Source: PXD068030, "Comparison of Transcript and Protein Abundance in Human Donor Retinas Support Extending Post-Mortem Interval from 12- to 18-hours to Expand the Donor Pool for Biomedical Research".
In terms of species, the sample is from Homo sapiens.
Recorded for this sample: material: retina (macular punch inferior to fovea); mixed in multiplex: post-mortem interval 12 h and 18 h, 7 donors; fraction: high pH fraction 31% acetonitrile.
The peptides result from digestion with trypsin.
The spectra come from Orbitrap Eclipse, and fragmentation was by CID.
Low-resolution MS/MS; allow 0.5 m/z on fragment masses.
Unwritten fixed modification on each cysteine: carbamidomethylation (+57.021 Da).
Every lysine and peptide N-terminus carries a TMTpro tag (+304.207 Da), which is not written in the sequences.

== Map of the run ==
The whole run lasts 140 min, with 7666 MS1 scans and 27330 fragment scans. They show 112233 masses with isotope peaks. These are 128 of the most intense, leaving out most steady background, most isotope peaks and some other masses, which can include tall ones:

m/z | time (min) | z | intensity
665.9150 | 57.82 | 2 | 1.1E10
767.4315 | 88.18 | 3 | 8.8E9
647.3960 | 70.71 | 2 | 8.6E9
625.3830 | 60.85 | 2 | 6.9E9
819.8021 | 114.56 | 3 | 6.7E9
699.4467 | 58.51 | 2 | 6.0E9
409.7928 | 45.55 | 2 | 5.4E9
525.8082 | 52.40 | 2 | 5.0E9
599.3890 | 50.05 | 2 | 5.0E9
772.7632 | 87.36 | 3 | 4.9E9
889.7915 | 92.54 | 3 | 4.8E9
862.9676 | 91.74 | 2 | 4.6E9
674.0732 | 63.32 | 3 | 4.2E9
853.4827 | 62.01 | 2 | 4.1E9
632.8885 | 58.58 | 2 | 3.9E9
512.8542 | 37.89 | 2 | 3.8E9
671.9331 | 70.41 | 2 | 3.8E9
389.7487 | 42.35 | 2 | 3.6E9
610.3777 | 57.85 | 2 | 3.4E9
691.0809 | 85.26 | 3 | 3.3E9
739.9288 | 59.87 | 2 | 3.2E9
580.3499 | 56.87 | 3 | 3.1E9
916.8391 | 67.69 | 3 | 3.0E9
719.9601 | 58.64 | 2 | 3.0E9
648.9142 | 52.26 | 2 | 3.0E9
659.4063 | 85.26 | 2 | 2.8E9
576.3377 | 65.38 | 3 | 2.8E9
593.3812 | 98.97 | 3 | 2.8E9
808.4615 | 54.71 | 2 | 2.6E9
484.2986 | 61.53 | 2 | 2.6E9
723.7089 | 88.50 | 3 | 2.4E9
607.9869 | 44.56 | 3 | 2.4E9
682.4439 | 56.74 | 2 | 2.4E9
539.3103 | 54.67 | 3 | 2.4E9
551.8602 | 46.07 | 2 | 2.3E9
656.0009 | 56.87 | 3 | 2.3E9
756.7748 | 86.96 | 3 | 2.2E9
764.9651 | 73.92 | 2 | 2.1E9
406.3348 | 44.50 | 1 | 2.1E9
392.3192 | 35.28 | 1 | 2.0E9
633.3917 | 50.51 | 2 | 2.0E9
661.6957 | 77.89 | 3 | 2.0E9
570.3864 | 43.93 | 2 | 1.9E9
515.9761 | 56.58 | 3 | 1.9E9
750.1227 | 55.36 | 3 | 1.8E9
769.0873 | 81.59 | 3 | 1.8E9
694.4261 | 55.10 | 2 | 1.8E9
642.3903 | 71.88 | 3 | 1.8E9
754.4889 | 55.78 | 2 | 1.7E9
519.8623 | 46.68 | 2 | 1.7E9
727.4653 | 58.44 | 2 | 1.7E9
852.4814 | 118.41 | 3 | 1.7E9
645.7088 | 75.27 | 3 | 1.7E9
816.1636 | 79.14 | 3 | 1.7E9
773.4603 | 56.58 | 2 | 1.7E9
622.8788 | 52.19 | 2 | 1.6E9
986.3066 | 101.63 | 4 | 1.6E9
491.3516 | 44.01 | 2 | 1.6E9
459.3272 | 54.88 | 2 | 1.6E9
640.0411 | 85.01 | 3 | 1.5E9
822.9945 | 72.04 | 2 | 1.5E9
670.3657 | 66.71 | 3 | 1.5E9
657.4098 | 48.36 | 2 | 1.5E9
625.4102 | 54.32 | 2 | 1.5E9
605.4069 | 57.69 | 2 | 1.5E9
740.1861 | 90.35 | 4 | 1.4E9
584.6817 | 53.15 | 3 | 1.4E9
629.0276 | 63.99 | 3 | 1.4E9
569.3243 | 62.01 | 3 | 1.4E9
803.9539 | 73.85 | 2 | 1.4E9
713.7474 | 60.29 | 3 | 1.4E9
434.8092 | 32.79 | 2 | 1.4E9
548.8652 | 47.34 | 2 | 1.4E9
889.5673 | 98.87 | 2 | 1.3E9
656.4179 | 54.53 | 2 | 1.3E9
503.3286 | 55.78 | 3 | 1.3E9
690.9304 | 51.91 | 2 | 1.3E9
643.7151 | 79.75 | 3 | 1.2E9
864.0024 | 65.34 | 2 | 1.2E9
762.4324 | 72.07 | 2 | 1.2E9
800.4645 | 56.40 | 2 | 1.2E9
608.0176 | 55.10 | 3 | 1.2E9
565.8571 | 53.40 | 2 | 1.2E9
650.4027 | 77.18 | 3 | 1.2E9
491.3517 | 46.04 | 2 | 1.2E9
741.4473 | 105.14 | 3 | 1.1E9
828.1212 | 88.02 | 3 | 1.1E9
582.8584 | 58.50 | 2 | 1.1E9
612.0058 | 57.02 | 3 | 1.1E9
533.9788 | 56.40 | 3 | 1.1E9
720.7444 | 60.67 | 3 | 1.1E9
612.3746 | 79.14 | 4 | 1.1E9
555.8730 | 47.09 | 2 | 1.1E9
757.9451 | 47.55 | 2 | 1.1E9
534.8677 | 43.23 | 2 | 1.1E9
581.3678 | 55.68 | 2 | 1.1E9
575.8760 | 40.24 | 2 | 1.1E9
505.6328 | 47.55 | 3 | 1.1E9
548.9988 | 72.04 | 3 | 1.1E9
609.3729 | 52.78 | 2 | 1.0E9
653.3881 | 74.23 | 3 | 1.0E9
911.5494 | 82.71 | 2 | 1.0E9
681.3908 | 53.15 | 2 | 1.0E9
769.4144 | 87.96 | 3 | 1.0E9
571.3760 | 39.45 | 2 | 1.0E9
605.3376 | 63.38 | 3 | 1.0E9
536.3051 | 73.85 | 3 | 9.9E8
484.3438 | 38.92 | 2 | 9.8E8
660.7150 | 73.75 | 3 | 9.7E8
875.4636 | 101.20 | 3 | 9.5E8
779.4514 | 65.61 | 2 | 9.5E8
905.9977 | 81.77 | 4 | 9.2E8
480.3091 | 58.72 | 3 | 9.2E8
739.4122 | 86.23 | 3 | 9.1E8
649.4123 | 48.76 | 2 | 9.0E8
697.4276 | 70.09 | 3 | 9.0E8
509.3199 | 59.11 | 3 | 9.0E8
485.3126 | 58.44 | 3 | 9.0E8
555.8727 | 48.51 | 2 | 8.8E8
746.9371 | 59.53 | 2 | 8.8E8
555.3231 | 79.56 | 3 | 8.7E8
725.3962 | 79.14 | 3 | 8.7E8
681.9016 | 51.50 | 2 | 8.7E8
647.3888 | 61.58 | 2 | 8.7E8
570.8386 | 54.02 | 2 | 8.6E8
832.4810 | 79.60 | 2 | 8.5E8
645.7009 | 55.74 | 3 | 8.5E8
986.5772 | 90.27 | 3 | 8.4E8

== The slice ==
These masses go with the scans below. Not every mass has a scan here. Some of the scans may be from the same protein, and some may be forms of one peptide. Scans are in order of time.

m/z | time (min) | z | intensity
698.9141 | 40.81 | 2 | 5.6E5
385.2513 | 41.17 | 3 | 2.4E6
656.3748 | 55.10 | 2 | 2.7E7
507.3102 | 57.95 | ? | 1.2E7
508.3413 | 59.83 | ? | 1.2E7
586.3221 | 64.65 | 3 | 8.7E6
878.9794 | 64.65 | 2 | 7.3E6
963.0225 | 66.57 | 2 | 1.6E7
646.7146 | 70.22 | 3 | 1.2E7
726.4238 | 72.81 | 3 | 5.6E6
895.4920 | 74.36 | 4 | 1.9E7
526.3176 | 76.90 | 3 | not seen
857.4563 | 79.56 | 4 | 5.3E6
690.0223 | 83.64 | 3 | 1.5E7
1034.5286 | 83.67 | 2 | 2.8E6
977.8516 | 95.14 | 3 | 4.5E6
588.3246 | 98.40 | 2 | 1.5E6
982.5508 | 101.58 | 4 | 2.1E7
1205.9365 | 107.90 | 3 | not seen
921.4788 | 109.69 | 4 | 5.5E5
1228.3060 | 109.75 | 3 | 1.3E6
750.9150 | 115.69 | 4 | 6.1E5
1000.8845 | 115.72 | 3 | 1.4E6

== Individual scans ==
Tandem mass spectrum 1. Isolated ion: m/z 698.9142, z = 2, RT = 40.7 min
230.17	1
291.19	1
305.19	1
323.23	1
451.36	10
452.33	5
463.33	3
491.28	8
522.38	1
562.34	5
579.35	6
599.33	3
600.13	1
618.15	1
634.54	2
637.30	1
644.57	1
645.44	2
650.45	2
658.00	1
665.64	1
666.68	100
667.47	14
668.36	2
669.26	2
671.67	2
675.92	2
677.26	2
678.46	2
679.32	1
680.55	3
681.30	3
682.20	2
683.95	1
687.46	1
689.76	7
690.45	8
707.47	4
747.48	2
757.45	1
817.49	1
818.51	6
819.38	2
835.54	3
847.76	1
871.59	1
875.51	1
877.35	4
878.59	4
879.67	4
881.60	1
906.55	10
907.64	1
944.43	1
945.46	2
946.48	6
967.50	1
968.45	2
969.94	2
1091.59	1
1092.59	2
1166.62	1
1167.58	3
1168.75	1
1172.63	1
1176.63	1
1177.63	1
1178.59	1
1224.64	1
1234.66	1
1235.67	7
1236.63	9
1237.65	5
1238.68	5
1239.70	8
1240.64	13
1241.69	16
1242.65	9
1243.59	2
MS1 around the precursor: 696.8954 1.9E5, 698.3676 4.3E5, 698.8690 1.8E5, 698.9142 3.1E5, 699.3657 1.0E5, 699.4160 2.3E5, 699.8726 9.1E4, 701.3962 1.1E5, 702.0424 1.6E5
Fragment annotation:
y(1) 451.36
a(1) 463.33
b(1) 491.28
y(3) 579.35
y(4) 650.45
b(3) 690.45
y(5) 707.47
y(6) 835.54
y(7) 906.55
y(7) isotope 907.64
b(7) 946.48
Match: WAQGAGAK
Match probability: 0.99

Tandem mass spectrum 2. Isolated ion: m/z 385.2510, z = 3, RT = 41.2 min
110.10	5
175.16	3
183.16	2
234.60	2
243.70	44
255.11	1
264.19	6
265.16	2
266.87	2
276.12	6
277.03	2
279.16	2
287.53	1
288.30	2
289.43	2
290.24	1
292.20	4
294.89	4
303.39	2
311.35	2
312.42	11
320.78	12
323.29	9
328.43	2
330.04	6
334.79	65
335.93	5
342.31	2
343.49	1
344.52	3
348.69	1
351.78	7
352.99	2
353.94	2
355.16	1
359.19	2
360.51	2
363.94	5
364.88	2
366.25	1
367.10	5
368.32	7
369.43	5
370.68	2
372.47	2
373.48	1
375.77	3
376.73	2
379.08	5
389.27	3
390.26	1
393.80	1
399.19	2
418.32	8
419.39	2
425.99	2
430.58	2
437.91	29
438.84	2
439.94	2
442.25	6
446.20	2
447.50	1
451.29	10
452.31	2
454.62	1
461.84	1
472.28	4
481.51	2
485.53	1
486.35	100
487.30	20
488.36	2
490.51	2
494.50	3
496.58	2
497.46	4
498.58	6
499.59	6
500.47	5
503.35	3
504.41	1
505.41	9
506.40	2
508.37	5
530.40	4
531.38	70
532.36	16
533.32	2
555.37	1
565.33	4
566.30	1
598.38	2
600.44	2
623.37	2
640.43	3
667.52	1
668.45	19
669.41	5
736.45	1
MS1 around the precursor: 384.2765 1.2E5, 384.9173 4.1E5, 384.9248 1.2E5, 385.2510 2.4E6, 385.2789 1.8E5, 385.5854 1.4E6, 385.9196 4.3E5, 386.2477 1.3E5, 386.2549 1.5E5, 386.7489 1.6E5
Fragment annotation:
immonium H 110.10
y(1) 175.16
y(4)++ 243.70
y(2) 276.12
y(5)++ 312.42
b(3)++ 334.79
y(3) 389.27
b(1) 418.32
b(1) isotope 419.39
y(4) 486.35
y(4) isotope 487.30
a(2) 503.35
b(2) 531.38
b(2) isotope 532.36
y(5) 623.37
a(3) 640.43
b(3) 668.45
b(3) isotope 669.41
Match: ILHPLTR
Match probability: 0.98

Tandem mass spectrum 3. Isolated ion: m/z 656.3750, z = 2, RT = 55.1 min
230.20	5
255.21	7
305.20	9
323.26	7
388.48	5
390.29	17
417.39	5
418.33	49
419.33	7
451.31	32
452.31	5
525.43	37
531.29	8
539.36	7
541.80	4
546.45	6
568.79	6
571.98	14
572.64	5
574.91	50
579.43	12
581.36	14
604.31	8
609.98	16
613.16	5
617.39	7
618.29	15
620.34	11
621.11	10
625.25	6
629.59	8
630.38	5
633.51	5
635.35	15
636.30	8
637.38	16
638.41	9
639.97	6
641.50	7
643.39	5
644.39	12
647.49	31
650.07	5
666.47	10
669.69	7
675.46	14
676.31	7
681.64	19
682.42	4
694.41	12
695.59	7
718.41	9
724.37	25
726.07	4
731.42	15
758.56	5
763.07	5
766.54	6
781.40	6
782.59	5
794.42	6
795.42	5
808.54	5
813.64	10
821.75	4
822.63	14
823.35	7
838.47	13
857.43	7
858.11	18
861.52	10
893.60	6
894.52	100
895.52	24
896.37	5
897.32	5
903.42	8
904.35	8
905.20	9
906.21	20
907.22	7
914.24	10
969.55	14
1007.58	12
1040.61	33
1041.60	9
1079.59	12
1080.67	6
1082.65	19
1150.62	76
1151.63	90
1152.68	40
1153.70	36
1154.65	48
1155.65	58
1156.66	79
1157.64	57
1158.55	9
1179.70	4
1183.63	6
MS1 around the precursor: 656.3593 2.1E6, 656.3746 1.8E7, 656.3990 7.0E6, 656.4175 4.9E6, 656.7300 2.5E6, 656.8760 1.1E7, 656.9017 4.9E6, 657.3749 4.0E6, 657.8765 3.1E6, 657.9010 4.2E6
Fragment annotation:
y(2)-NH3 255.21
a(1) 390.29
b(1) 418.33
b(1) isotope 419.33
y(5) 531.29
b(2) 581.36
y(6) 618.29
p-H2O++ 647.49
a(3) 666.47
b(3) 694.41
b(3) isotope 695.59
y(7) 731.42
b(4) 781.40
b(5) 838.47
y(8) 894.52
y(8) isotope 895.52
b(6) 969.55
b(7) 1040.61
b(7) isotope 1041.60
Match: IYISGMAPR
Match probability: 0.99

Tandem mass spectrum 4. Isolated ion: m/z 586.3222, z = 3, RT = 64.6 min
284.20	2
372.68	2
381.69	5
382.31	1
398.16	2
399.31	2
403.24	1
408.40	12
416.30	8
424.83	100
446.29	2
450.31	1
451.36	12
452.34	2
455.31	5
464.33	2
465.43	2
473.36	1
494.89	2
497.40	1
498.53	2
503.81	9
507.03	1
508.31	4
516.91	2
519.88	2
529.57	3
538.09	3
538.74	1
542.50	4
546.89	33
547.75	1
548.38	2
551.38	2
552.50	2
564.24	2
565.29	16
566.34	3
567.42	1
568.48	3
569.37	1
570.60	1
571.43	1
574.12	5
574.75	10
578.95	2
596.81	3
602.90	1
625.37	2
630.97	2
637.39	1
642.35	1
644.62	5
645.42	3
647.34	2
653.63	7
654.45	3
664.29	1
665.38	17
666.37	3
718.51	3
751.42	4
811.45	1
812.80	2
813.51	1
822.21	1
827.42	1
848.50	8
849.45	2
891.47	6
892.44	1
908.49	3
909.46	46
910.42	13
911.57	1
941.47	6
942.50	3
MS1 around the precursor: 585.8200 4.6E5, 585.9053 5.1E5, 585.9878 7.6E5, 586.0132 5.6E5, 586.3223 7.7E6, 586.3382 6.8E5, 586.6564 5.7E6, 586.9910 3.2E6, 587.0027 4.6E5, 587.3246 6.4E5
Fragment annotation:
b(5)++ 381.69
y(4)++ 424.83
y(1) 451.36
y(1) isotope 452.34
b(6)++ 455.31
b(7)++ 503.81
y(6)++ 546.89
b(3) 564.24
y(2) 565.29
y(2) isotope 566.34
b(8)++ 596.81
b(4) 665.38
b(4) isotope 666.37
y(3) 751.42
y(4) 848.50
y(4) isotope 849.45
b(6)-H2O 891.47
b(6)-H2O isotope 892.44
b(6) 909.46
b(6) isotope 910.42
Match: SDGTPFPWNK
Match probability: 0.99

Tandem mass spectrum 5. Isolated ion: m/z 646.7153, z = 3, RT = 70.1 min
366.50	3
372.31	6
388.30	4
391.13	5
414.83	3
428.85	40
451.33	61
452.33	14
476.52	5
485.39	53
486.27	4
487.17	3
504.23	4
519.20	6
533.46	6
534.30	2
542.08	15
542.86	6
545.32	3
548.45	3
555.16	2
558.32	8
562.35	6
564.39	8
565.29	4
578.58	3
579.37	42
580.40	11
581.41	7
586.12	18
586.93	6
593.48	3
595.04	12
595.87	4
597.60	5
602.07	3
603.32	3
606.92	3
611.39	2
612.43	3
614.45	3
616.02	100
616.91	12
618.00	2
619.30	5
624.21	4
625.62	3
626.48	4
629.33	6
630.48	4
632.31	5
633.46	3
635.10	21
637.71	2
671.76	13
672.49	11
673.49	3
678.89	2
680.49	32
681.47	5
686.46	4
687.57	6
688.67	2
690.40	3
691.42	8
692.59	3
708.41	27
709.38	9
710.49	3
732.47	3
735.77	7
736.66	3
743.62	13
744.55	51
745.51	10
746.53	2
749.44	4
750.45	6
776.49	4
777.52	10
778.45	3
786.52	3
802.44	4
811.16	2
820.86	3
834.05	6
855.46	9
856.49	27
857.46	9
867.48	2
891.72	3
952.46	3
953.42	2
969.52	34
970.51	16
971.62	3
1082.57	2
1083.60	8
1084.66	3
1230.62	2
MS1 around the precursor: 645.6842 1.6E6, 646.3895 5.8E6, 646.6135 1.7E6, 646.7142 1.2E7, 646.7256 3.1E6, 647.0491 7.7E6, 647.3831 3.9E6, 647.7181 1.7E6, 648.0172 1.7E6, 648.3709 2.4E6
Fragment annotation:
b(6)++ 428.85
y(1) 451.33
y(1) isotope 452.33
b(7)++ 485.39
y(6)++ 542.08
b(3) 558.32
y(2)-NH3 562.35
y(2) 579.37
y(2) isotope 580.40
b(9)++ 616.02
b(10)++ 680.49
b(4) 686.46
y(3) 708.41
y(3) isotope 709.38
b(11)++ 744.55
y(4) 855.46
b(6) 856.49
b(6) isotope 857.46
y(5) 969.52
y(5) isotope 970.51
y(6) 1082.57
b(8) 1083.60
b(8) isotope 1084.66
b(9) 1230.62
Match: GPVQGIINFEQK
Match probability: 0.99

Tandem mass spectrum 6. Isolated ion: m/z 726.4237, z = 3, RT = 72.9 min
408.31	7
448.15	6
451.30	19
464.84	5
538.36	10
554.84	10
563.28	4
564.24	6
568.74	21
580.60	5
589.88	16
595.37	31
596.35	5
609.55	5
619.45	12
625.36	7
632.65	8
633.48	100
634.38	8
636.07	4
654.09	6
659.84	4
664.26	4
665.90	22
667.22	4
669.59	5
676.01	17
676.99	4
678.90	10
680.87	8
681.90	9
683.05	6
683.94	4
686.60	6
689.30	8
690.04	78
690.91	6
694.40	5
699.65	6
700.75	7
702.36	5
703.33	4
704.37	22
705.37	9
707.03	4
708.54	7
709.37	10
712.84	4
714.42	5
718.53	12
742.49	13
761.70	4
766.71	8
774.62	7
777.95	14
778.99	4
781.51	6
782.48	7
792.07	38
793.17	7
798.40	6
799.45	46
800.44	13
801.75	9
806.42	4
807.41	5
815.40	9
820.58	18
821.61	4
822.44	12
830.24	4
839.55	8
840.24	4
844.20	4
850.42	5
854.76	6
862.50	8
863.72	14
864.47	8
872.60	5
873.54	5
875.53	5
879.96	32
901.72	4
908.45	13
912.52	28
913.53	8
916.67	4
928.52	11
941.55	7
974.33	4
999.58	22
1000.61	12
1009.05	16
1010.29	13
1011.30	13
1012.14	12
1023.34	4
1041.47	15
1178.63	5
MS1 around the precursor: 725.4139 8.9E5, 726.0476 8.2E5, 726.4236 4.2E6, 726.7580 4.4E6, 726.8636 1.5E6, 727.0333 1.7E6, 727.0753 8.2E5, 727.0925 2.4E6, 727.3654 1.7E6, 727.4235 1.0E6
Fragment annotation:
y(1) 451.30
y(2) 538.36
b(9)++ 568.74
y(8)++ 589.88
y(3) 595.37
y(3) isotope 596.35
y(9)++ 625.36
b(10)++ 633.48
y(10)++ 681.90
b(11)++ 690.04
b(5) 702.36
b(12)-H2O++ 709.37
b(12)++ 718.53
y(4) 742.49
b(13)++ 792.07
y(5) 799.45
y(5) isotope 800.44
b(6) 815.40
b(14)++ 820.58
y(6) 912.52
y(6) isotope 913.53
b(7) 928.52
b(8) 999.58
b(8) isotope 1000.61
y(7) 1041.47
y(8) 1178.63
Match: AGPTALLAHEIGFGSK
Match probability: 0.99

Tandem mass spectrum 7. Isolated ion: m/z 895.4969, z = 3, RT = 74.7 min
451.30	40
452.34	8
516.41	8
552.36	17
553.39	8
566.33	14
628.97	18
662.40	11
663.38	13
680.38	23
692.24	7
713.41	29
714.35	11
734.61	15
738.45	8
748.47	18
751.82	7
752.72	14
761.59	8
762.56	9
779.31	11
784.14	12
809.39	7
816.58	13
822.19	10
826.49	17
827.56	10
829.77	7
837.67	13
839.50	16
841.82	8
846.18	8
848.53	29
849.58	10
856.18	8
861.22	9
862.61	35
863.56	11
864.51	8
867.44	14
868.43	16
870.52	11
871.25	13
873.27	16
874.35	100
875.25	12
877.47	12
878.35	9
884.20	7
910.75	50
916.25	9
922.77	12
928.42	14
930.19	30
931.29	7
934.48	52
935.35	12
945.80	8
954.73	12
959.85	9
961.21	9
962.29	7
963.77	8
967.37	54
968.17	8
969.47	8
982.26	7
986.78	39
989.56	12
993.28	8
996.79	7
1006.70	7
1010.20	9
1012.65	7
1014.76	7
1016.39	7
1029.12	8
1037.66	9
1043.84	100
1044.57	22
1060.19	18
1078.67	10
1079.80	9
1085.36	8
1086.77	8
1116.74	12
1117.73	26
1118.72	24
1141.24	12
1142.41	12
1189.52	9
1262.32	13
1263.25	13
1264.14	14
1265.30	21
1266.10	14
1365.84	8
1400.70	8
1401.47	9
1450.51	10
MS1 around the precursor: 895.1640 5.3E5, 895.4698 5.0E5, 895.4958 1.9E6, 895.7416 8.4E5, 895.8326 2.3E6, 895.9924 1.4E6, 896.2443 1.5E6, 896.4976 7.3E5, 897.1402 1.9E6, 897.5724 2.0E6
Fragment annotation:
y(1) 451.30
y(1) isotope 452.34
y(2) 566.33
b(7)++ 663.38
y(9)++ 680.38
b(8)++ 692.24
y(3) 713.41
y(3) isotope 714.35
b(9)++ 748.47
b(10)++ 784.14
y(4)-NH3 809.39
y(4) 826.49
y(4) isotope 827.56
b(11)++ 848.53
b(12)++ 930.19
b(13)++ 986.78
y(5) 989.56
b(4) 1012.65
b(14)++ 1060.19
b(15)++ 1117.73
y(7) 1189.52
b(8)-NH3 1365.84
Match: KM[+15.9949]GAPESGLAEYLFDK
Match probability: 0.99

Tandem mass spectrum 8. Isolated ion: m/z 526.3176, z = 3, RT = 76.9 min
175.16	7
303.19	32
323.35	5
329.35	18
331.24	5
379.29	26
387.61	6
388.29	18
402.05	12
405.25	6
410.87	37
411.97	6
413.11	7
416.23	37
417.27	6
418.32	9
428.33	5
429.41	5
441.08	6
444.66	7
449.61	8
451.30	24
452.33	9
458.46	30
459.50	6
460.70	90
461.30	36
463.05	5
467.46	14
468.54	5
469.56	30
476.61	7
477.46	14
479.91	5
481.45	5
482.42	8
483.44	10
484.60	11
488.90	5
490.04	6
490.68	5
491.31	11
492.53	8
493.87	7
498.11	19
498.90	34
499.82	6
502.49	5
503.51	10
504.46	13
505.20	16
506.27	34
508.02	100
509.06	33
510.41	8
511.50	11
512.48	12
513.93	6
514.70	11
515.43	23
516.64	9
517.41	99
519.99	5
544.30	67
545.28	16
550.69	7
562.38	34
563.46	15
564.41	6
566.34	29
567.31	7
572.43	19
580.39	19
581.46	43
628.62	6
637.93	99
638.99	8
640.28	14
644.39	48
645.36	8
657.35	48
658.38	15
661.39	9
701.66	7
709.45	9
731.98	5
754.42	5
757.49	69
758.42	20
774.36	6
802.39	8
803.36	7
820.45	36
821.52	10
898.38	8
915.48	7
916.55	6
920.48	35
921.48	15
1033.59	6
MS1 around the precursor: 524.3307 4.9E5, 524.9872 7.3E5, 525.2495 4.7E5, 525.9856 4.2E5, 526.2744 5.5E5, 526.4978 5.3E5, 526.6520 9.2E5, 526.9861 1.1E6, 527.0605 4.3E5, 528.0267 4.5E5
Fragment annotation:
y(1) 175.16
y(2) 303.19
y(5)++ 329.35
y(6)++ 410.87
y(3) 416.23
y(3) isotope 417.27
b(1) 418.32
b(5)++ 460.70
y(7)++ 467.46
b(2) 515.43
b(6)++ 517.41
y(4) 544.30
y(4) isotope 545.28
b(7)-H2O++ 572.43
y(9)++ 580.39
b(7)++ 581.46
b(8)++ 637.93
b(3) 644.39
b(3) isotope 645.36
y(5) 657.35
y(5) isotope 658.38
b(4) 757.49
b(4) isotope 758.42
y(6) 820.45
y(6) isotope 821.52
b(5) 920.48
b(5) isotope 921.48
b(6) 1033.59
Match: LPEIYIQLQR
Match probability: 0.99

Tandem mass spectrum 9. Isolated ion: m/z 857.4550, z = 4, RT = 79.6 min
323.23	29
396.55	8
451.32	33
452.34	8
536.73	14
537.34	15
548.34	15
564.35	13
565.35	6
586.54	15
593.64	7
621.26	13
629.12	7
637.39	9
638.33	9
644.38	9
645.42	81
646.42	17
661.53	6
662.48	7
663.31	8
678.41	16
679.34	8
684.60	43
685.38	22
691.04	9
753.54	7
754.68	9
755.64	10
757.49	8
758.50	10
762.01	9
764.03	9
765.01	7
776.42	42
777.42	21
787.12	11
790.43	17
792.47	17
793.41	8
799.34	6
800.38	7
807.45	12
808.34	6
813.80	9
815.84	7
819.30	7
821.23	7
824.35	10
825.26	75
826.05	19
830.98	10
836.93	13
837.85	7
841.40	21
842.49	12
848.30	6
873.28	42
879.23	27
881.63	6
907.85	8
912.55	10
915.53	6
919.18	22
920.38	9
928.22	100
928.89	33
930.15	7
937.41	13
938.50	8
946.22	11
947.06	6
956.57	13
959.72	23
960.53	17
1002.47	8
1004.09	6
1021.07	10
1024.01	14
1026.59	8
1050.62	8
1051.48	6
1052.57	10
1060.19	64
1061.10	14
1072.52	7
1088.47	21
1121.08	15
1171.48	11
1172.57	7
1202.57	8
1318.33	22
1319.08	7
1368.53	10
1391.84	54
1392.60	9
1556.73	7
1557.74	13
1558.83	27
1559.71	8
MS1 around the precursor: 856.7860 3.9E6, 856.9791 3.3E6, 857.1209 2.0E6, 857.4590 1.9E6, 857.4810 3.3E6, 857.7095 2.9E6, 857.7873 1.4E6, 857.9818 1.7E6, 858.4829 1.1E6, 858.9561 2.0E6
Fragment annotation:
y(3)++ 323.23
y(1) 451.32
y(1) isotope 452.34
y(2) 548.34
y(3) 645.42
y(3) isotope 646.42
y(9)++ 662.48
y(10)++ 691.04
y(18)+++ 762.01
y(12)++ 790.43
y(4) 792.47
y(4) isotope 793.41
y(21)+++ 836.93
b(14)-H2O++ 915.53
y(14)++ 928.22
y(15)++ 956.57
y(25)+++ 1004.09
y(16)++ 1021.07
b(16)++ 1024.01
b(17)++ 1052.57
b(18)++ 1121.08
b(22)++ 1318.33
b(23)++ 1391.84
Match: LMQQNPAGELEGFQAQGHPPSLFPPK
Match probability: 0.99

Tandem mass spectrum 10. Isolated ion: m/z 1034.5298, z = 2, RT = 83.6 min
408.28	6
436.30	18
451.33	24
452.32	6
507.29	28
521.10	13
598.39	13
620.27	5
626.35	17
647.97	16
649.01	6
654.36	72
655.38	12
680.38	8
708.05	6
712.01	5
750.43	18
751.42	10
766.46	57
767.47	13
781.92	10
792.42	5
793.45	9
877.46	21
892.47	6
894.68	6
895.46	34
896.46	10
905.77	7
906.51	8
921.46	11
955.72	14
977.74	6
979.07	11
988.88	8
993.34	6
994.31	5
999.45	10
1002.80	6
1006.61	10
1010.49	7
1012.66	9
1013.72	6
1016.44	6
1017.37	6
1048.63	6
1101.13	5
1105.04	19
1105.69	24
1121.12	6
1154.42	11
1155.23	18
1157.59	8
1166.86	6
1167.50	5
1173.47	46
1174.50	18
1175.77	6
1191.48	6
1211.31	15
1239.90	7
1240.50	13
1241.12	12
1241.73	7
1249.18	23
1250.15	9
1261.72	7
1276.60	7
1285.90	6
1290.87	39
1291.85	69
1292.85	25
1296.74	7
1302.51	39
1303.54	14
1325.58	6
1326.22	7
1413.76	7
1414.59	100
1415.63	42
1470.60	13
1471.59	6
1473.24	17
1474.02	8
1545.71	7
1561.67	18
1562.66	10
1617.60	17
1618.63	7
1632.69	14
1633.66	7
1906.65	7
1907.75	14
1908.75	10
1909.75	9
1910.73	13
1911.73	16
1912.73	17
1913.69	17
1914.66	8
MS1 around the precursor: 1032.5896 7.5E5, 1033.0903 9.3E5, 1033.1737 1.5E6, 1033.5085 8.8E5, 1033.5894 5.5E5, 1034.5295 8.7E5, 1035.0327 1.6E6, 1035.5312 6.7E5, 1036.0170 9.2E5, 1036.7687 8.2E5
Fragment annotation:
a(1) 408.28
b(1) 436.30
y(1) 451.33
y(1) isotope 452.32
b(2) 507.29
y(2) 598.39
a(3) 626.35
b(3) 654.36
b(3) isotope 655.38
y(9)++ 708.05
y(4) 766.46
y(4) isotope 767.47
y(5)-H2O 877.46
y(5) 895.46
y(5) isotope 896.46
y(6)-NH3 993.34
y(6) 1010.49
y(7) 1157.59
b(7) 1173.47
b(7) isotope 1174.50
b(8) 1302.51
b(8) isotope 1303.54
y(9) 1414.59
y(9) isotope 1415.63
b(10) 1470.60
b(10) isotope 1471.59
y(10) 1561.67
y(10) isotope 1562.66
b(11) 1617.60
b(11) isotope 1618.63
y(11) 1632.69
y(11) isotope 1633.66
Match: MAFPCFDEPAFK
Match probability: 0.99

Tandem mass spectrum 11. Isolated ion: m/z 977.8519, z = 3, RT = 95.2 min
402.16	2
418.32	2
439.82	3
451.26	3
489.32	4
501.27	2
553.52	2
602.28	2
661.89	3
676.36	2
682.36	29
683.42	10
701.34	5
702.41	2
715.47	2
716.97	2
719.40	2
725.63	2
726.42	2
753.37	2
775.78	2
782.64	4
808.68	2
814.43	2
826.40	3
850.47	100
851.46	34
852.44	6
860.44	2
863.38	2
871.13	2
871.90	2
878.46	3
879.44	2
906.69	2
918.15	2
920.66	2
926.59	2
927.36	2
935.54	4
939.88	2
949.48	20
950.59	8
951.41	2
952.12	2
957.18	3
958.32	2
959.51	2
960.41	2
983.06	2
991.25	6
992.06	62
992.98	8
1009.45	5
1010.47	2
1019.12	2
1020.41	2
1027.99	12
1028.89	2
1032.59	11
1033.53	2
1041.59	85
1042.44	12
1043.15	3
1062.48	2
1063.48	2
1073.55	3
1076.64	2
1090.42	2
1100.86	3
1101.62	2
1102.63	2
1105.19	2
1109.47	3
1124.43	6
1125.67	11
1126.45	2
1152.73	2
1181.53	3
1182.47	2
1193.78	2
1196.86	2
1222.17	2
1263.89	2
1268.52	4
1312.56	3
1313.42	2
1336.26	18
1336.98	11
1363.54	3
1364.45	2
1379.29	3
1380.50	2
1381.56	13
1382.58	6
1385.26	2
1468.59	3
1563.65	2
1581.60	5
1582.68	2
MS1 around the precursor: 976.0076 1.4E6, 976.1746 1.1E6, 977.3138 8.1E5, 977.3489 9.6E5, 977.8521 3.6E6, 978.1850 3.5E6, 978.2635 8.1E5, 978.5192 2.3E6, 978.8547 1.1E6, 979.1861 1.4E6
Fragment annotation:
b(1) 418.32
b(2) 489.32
y(6) 682.36
y(6) isotope 683.42
y(8) 850.47
y(8) isotope 851.46
b(14)++ 935.54
y(9) 949.48
y(9) isotope 950.59
b(15)++ 992.06
b(6) 1009.45
b(6) isotope 1010.47
b(16)-H2O++ 1032.59
b(16)++ 1041.59
b(7) 1124.43
b(18)++ 1125.67
b(8) 1181.53
b(8) isotope 1182.47
y(22)++ 1222.17
b(9) 1268.52
b(23)++ 1379.29
b(10) 1381.56
b(10) isotope 1382.58
b(11) 1468.59
Match: LACCSLDGSISLCQLVPAPPTVLR
Match probability: 0.99

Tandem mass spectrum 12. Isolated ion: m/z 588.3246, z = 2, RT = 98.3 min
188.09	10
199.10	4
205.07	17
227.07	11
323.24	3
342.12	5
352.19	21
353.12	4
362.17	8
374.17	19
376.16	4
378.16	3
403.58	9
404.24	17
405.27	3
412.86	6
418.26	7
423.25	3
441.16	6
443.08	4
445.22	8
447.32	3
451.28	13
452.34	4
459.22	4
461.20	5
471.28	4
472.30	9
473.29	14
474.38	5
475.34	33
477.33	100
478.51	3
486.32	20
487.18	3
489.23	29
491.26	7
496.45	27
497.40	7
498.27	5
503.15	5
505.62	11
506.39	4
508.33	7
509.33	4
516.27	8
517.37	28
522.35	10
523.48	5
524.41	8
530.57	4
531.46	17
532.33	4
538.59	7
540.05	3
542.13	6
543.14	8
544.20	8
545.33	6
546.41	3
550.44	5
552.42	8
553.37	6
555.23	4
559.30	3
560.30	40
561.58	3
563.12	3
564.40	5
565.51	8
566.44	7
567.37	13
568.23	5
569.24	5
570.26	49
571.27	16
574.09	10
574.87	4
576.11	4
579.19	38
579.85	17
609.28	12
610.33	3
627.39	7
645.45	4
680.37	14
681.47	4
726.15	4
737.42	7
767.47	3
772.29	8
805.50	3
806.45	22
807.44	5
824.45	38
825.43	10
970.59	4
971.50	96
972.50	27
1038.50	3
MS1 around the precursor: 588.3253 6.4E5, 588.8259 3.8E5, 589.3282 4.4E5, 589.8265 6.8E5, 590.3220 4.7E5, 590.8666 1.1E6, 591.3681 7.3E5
Fragment annotation:
y(1)-NH3 188.09
y(1) 205.07
y(2) 352.19
y(2) isotope 353.12
b(1) 404.24
b(1) isotope 405.27
b(2) 567.37
b(2) isotope 568.23
p-H2O++ 579.19
y(5) 609.28
y(5) isotope 610.33
b(3) 680.37
b(3) isotope 681.47
b(4) 737.42
y(6) 772.29
b(5)-H2O 806.45
b(5)-H2O isotope 807.44
b(5) 824.45
b(5) isotope 825.43
b(6) 971.50
b(6) isotope 972.50
Match: VYIGSFW
Match probability: 0.99

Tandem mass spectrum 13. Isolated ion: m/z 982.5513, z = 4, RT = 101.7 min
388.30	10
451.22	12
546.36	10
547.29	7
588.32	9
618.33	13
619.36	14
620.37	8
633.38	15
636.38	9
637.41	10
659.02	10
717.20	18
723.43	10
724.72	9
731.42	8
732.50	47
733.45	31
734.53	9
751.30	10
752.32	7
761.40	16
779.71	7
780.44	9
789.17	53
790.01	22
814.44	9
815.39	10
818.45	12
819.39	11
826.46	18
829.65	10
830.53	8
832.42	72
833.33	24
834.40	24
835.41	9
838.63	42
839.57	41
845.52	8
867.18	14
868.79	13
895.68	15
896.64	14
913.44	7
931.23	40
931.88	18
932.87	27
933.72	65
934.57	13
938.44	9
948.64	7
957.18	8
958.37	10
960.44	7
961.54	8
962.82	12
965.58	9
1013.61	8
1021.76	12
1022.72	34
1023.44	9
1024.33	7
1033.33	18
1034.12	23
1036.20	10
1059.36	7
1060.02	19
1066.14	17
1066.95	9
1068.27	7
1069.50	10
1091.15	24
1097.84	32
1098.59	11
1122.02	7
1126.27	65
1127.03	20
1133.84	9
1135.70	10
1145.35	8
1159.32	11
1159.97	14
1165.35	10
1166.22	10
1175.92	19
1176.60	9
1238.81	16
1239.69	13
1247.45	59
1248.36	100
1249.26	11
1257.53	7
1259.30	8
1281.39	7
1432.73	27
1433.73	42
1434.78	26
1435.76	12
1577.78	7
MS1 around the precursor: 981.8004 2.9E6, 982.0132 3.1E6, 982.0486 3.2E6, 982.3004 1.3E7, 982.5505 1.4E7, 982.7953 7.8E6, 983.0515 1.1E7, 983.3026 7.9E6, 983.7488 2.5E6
Fragment annotation:
y(8)-H2O 814.44
y(8) 832.42
y(8) isotope 833.33
b(5)-H2O 838.63
y(24)++ or b(24)-H2O++ 1238.81
y(13) 1432.73
Match: LLVLLAAAAVGPGAGGAARLYRAGEDAVWVLDSGSVR isolated at M+1
Match probability: 0.35
Not ruled out: something unlisted (0.65)

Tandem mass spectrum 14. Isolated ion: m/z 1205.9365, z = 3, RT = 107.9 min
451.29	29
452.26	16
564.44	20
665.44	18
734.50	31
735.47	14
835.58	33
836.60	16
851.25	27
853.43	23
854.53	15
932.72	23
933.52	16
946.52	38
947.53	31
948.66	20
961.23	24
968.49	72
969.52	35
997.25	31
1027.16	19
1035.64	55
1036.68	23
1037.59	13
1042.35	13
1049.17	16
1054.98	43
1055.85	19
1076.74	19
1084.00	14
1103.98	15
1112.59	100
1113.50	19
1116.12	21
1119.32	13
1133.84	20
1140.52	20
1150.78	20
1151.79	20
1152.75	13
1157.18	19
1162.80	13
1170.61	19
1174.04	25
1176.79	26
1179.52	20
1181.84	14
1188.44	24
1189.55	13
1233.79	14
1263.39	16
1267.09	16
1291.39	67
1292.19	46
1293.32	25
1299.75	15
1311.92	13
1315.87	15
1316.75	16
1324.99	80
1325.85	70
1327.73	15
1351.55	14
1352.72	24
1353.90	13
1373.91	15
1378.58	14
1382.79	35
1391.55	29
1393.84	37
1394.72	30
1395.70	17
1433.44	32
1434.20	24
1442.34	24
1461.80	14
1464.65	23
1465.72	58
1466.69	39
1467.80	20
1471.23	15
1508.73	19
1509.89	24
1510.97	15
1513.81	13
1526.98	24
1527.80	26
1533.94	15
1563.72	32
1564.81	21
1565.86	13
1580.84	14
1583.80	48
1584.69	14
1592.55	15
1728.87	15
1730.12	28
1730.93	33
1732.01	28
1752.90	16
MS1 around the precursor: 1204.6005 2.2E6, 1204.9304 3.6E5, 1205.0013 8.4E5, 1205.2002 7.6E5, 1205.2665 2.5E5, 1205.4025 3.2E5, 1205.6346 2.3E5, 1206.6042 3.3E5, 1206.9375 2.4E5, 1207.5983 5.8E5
Fragment annotation:
y(1) 451.29
y(2) 564.44
b(3) 665.44
y(4) 734.50
y(4) isotope 735.47
y(5) 835.58
y(5) isotope 836.60
b(5) 853.43
b(5) isotope 854.53
b(13)++ 932.72
y(6) 948.66
b(6) 968.49
b(6) isotope 969.52
b(14)++ 997.25
y(15)++ 1027.16
y(7) 1035.64
y(7) isotope 1036.68
b(15)++ 1054.98
y(16)++ 1076.74
b(17)++ 1140.52
y(8) 1150.78
b(18)++ 1233.79
b(19)++ 1291.39
y(20)++ 1324.99
b(9) 1351.55
y(10) 1393.84
y(10) isotope 1394.72
b(10) 1464.65
y(11) 1508.73
b(24)++ 1526.98
b(11) 1563.72
b(11) isotope 1564.81
y(13) 1752.90
Match: FNVGMN[+0.9840]GYYIVHYEDDGWDSLTGLLK
Match probability: 0.95

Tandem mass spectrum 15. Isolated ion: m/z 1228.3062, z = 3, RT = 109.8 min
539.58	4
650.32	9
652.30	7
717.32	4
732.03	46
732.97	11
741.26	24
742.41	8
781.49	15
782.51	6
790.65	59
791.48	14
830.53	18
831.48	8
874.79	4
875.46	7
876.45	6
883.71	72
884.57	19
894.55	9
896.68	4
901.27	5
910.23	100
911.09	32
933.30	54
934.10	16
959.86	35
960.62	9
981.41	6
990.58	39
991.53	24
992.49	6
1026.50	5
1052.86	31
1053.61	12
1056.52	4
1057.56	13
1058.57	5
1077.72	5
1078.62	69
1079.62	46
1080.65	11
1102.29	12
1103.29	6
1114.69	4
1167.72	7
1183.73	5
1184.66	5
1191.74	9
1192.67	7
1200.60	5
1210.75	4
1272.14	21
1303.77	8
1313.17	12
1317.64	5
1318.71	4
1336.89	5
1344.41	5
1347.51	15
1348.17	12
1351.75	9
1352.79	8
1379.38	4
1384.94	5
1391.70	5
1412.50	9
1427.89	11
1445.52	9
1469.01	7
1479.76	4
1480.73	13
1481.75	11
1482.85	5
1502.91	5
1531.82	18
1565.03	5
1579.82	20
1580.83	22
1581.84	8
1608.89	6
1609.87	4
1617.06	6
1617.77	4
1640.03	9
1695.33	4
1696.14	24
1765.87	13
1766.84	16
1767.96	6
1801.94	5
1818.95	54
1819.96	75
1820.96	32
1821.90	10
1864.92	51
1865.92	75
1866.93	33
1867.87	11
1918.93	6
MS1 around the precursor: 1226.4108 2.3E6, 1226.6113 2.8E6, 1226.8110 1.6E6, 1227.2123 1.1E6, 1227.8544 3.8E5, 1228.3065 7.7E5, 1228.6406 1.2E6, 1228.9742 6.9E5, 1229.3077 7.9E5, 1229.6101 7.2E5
Fragment annotation:
y(3) 652.30
b(4) 717.32
y(4) 781.49
y(4) isotope 782.51
b(11)++ 790.65
b(5) 830.53
b(5) isotope 831.48
y(5) 894.55
y(13)++ 910.23
b(13)++ 933.30
y(14)++ 959.86
b(6) 990.58
b(6) isotope 991.53
y(15)++ 1052.86
y(7) 1078.62
y(7) isotope 1079.62
y(16)++ 1102.29
y(17)++ 1183.73
y(8) 1191.74
y(8) isotope 1192.67
b(9) 1317.64
b(9) isotope 1318.71
y(20)++ 1347.51
y(9) 1351.75
y(9) isotope 1352.79
y(10) 1479.76
b(10) 1480.73
b(10) isotope 1481.75
b(11) 1579.82
b(11) isotope 1580.83
y(11) 1608.89
y(11) isotope 1609.87
b(12) 1765.87
b(12) isotope 1766.84
y(13)-NH3 1801.94
y(13) 1818.95
y(13) isotope 1819.96
b(13) 1864.92
Match: PSDLLCPETYVWVPIEQCLPSLENSK
Match probability: 0.99

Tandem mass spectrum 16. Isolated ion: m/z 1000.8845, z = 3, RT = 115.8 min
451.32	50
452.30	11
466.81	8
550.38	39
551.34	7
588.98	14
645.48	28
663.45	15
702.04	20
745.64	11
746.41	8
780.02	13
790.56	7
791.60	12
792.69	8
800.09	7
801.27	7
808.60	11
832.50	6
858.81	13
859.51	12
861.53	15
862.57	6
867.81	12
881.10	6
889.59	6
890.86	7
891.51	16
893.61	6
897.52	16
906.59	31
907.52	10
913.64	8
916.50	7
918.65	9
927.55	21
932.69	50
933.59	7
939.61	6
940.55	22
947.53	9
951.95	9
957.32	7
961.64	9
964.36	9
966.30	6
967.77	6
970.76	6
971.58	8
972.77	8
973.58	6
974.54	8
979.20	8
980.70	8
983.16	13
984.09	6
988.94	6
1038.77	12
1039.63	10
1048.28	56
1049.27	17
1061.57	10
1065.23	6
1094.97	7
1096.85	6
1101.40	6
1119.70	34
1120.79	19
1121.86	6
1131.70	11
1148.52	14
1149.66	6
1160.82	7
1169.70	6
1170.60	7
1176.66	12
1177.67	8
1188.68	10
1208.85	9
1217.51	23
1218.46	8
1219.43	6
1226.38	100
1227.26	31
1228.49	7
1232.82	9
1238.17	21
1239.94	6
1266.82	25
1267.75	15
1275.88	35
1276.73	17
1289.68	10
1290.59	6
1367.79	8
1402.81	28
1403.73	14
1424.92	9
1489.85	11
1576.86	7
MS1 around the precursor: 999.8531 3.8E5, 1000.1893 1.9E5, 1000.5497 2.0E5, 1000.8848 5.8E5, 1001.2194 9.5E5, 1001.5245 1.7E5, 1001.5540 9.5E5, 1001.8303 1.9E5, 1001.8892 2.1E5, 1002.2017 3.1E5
Fragment annotation:
y(1) 451.32
y(1) isotope 452.30
y(2) 550.38
y(2) isotope 551.34
y(3)-H2O or b(9)++ 645.48
y(3) 663.45
b(11)++ 745.64
b(12)-H2O++ 780.02
y(4) 791.60
y(12)++ 800.09
b(13)-H2O++ 808.60
b(5) 861.53
b(5) isotope 862.57
y(5)-NH3 889.59
y(5) 906.59
y(5) isotope 907.52
b(15)-H2O++ or b(6) 932.69
y(15)++ 970.76
b(17)++ 1048.28
b(7) 1061.57
y(7) 1119.70
y(7) isotope 1120.79
b(8) 1176.66
b(20)++ 1226.38
y(8) or b(21)-H2O++ 1266.82
b(21)++ 1275.88
b(9) 1289.68
b(9) isotope 1290.59
y(9) 1367.79
b(10) 1402.81
b(10) isotope 1403.73
y(10) 1424.92
b(11) 1489.85
b(12) 1576.86
Match: DLNTLAEDLLSSGTFNVDQIVK
Match probability: 0.99

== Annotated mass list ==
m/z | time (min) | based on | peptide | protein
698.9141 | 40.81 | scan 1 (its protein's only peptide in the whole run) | WAQGAGAK | CBX4 (rests on one peptide)
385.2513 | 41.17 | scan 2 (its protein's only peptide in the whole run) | ILHPLTR | DST (rests on one peptide)
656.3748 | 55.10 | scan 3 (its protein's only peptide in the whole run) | IYISGMAPR | VTN (rests on one peptide)
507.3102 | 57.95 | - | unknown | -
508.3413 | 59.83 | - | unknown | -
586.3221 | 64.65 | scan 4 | SDGTPFPWNK | ERAP1
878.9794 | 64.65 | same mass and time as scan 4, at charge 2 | SDGTPFPWNK | ERAP1
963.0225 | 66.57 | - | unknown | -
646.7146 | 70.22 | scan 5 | GPVQGIINFEQK | SOD1
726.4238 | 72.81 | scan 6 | AGPTALLAHEIGFGSK | PARK7
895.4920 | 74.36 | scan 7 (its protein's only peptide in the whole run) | KM[+15.9949]GAPESGLAEYLFDK | FTH1 (rests on one peptide)
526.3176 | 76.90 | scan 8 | LPEIYIQLQR | EHD4
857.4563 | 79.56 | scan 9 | LMQQNPAGELEGFQAQGHPPSLFPPK | ATE1
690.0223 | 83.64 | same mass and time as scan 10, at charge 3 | MAFPCFDEPAFK | ERAP1
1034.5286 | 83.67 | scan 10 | MAFPCFDEPAFK | ERAP1
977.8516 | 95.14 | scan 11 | LACCSLDGSISLCQLVPAPPTVLR | WDR13
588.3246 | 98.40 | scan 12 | VYIGSFW | EHD4 (or a close relative)
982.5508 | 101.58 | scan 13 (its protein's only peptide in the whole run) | LLVLLAAAAVGPGAGGAARLYRAGEDAVWVLDSGSVR isolated at M+1 (only a guess) | QSOX2, if the peptide is right (rests on one peptide)
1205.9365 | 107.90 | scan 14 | FNVGMN[+0.9840]GYYIVHYEDDGWDSLTGLLK | ERAP1
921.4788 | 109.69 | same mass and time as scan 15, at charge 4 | PSDLLCPETYVWVPIEQCLPSLENSK | ATE1
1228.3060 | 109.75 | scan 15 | PSDLLCPETYVWVPIEQCLPSLENSK | ATE1
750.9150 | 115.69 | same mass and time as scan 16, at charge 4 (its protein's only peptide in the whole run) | DLNTLAEDLLSSGTFNVDQIVK | SPTA1 (rests on one peptide)
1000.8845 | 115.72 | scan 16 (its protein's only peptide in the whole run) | DLNTLAEDLLSSGTFNVDQIVK | SPTA1 (rests on one peptide)

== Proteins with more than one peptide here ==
- Scans 4, 10 and 14: 3 peptides of Endoplasmic reticulum aminopeptidase 1 (ERAP1, Q9NZ08). These scans cover residues 42-51, 189-200 and 600-625 of its 941 residues.
- Scans 8 and 12: 2 peptides of EH domain-containing protein 4 (EHD4, Q9H223). These scans cover residues 255-261 and 338-347 of its 541 residues. 1 of the peptides could also come from a close relative.
- Scans 9 and 15: 2 peptides of Arginyl-tRNA--protein transferase 1 (ATE1, O95260). These scans cover residues 220-245 and 424-449 of its 518 residues.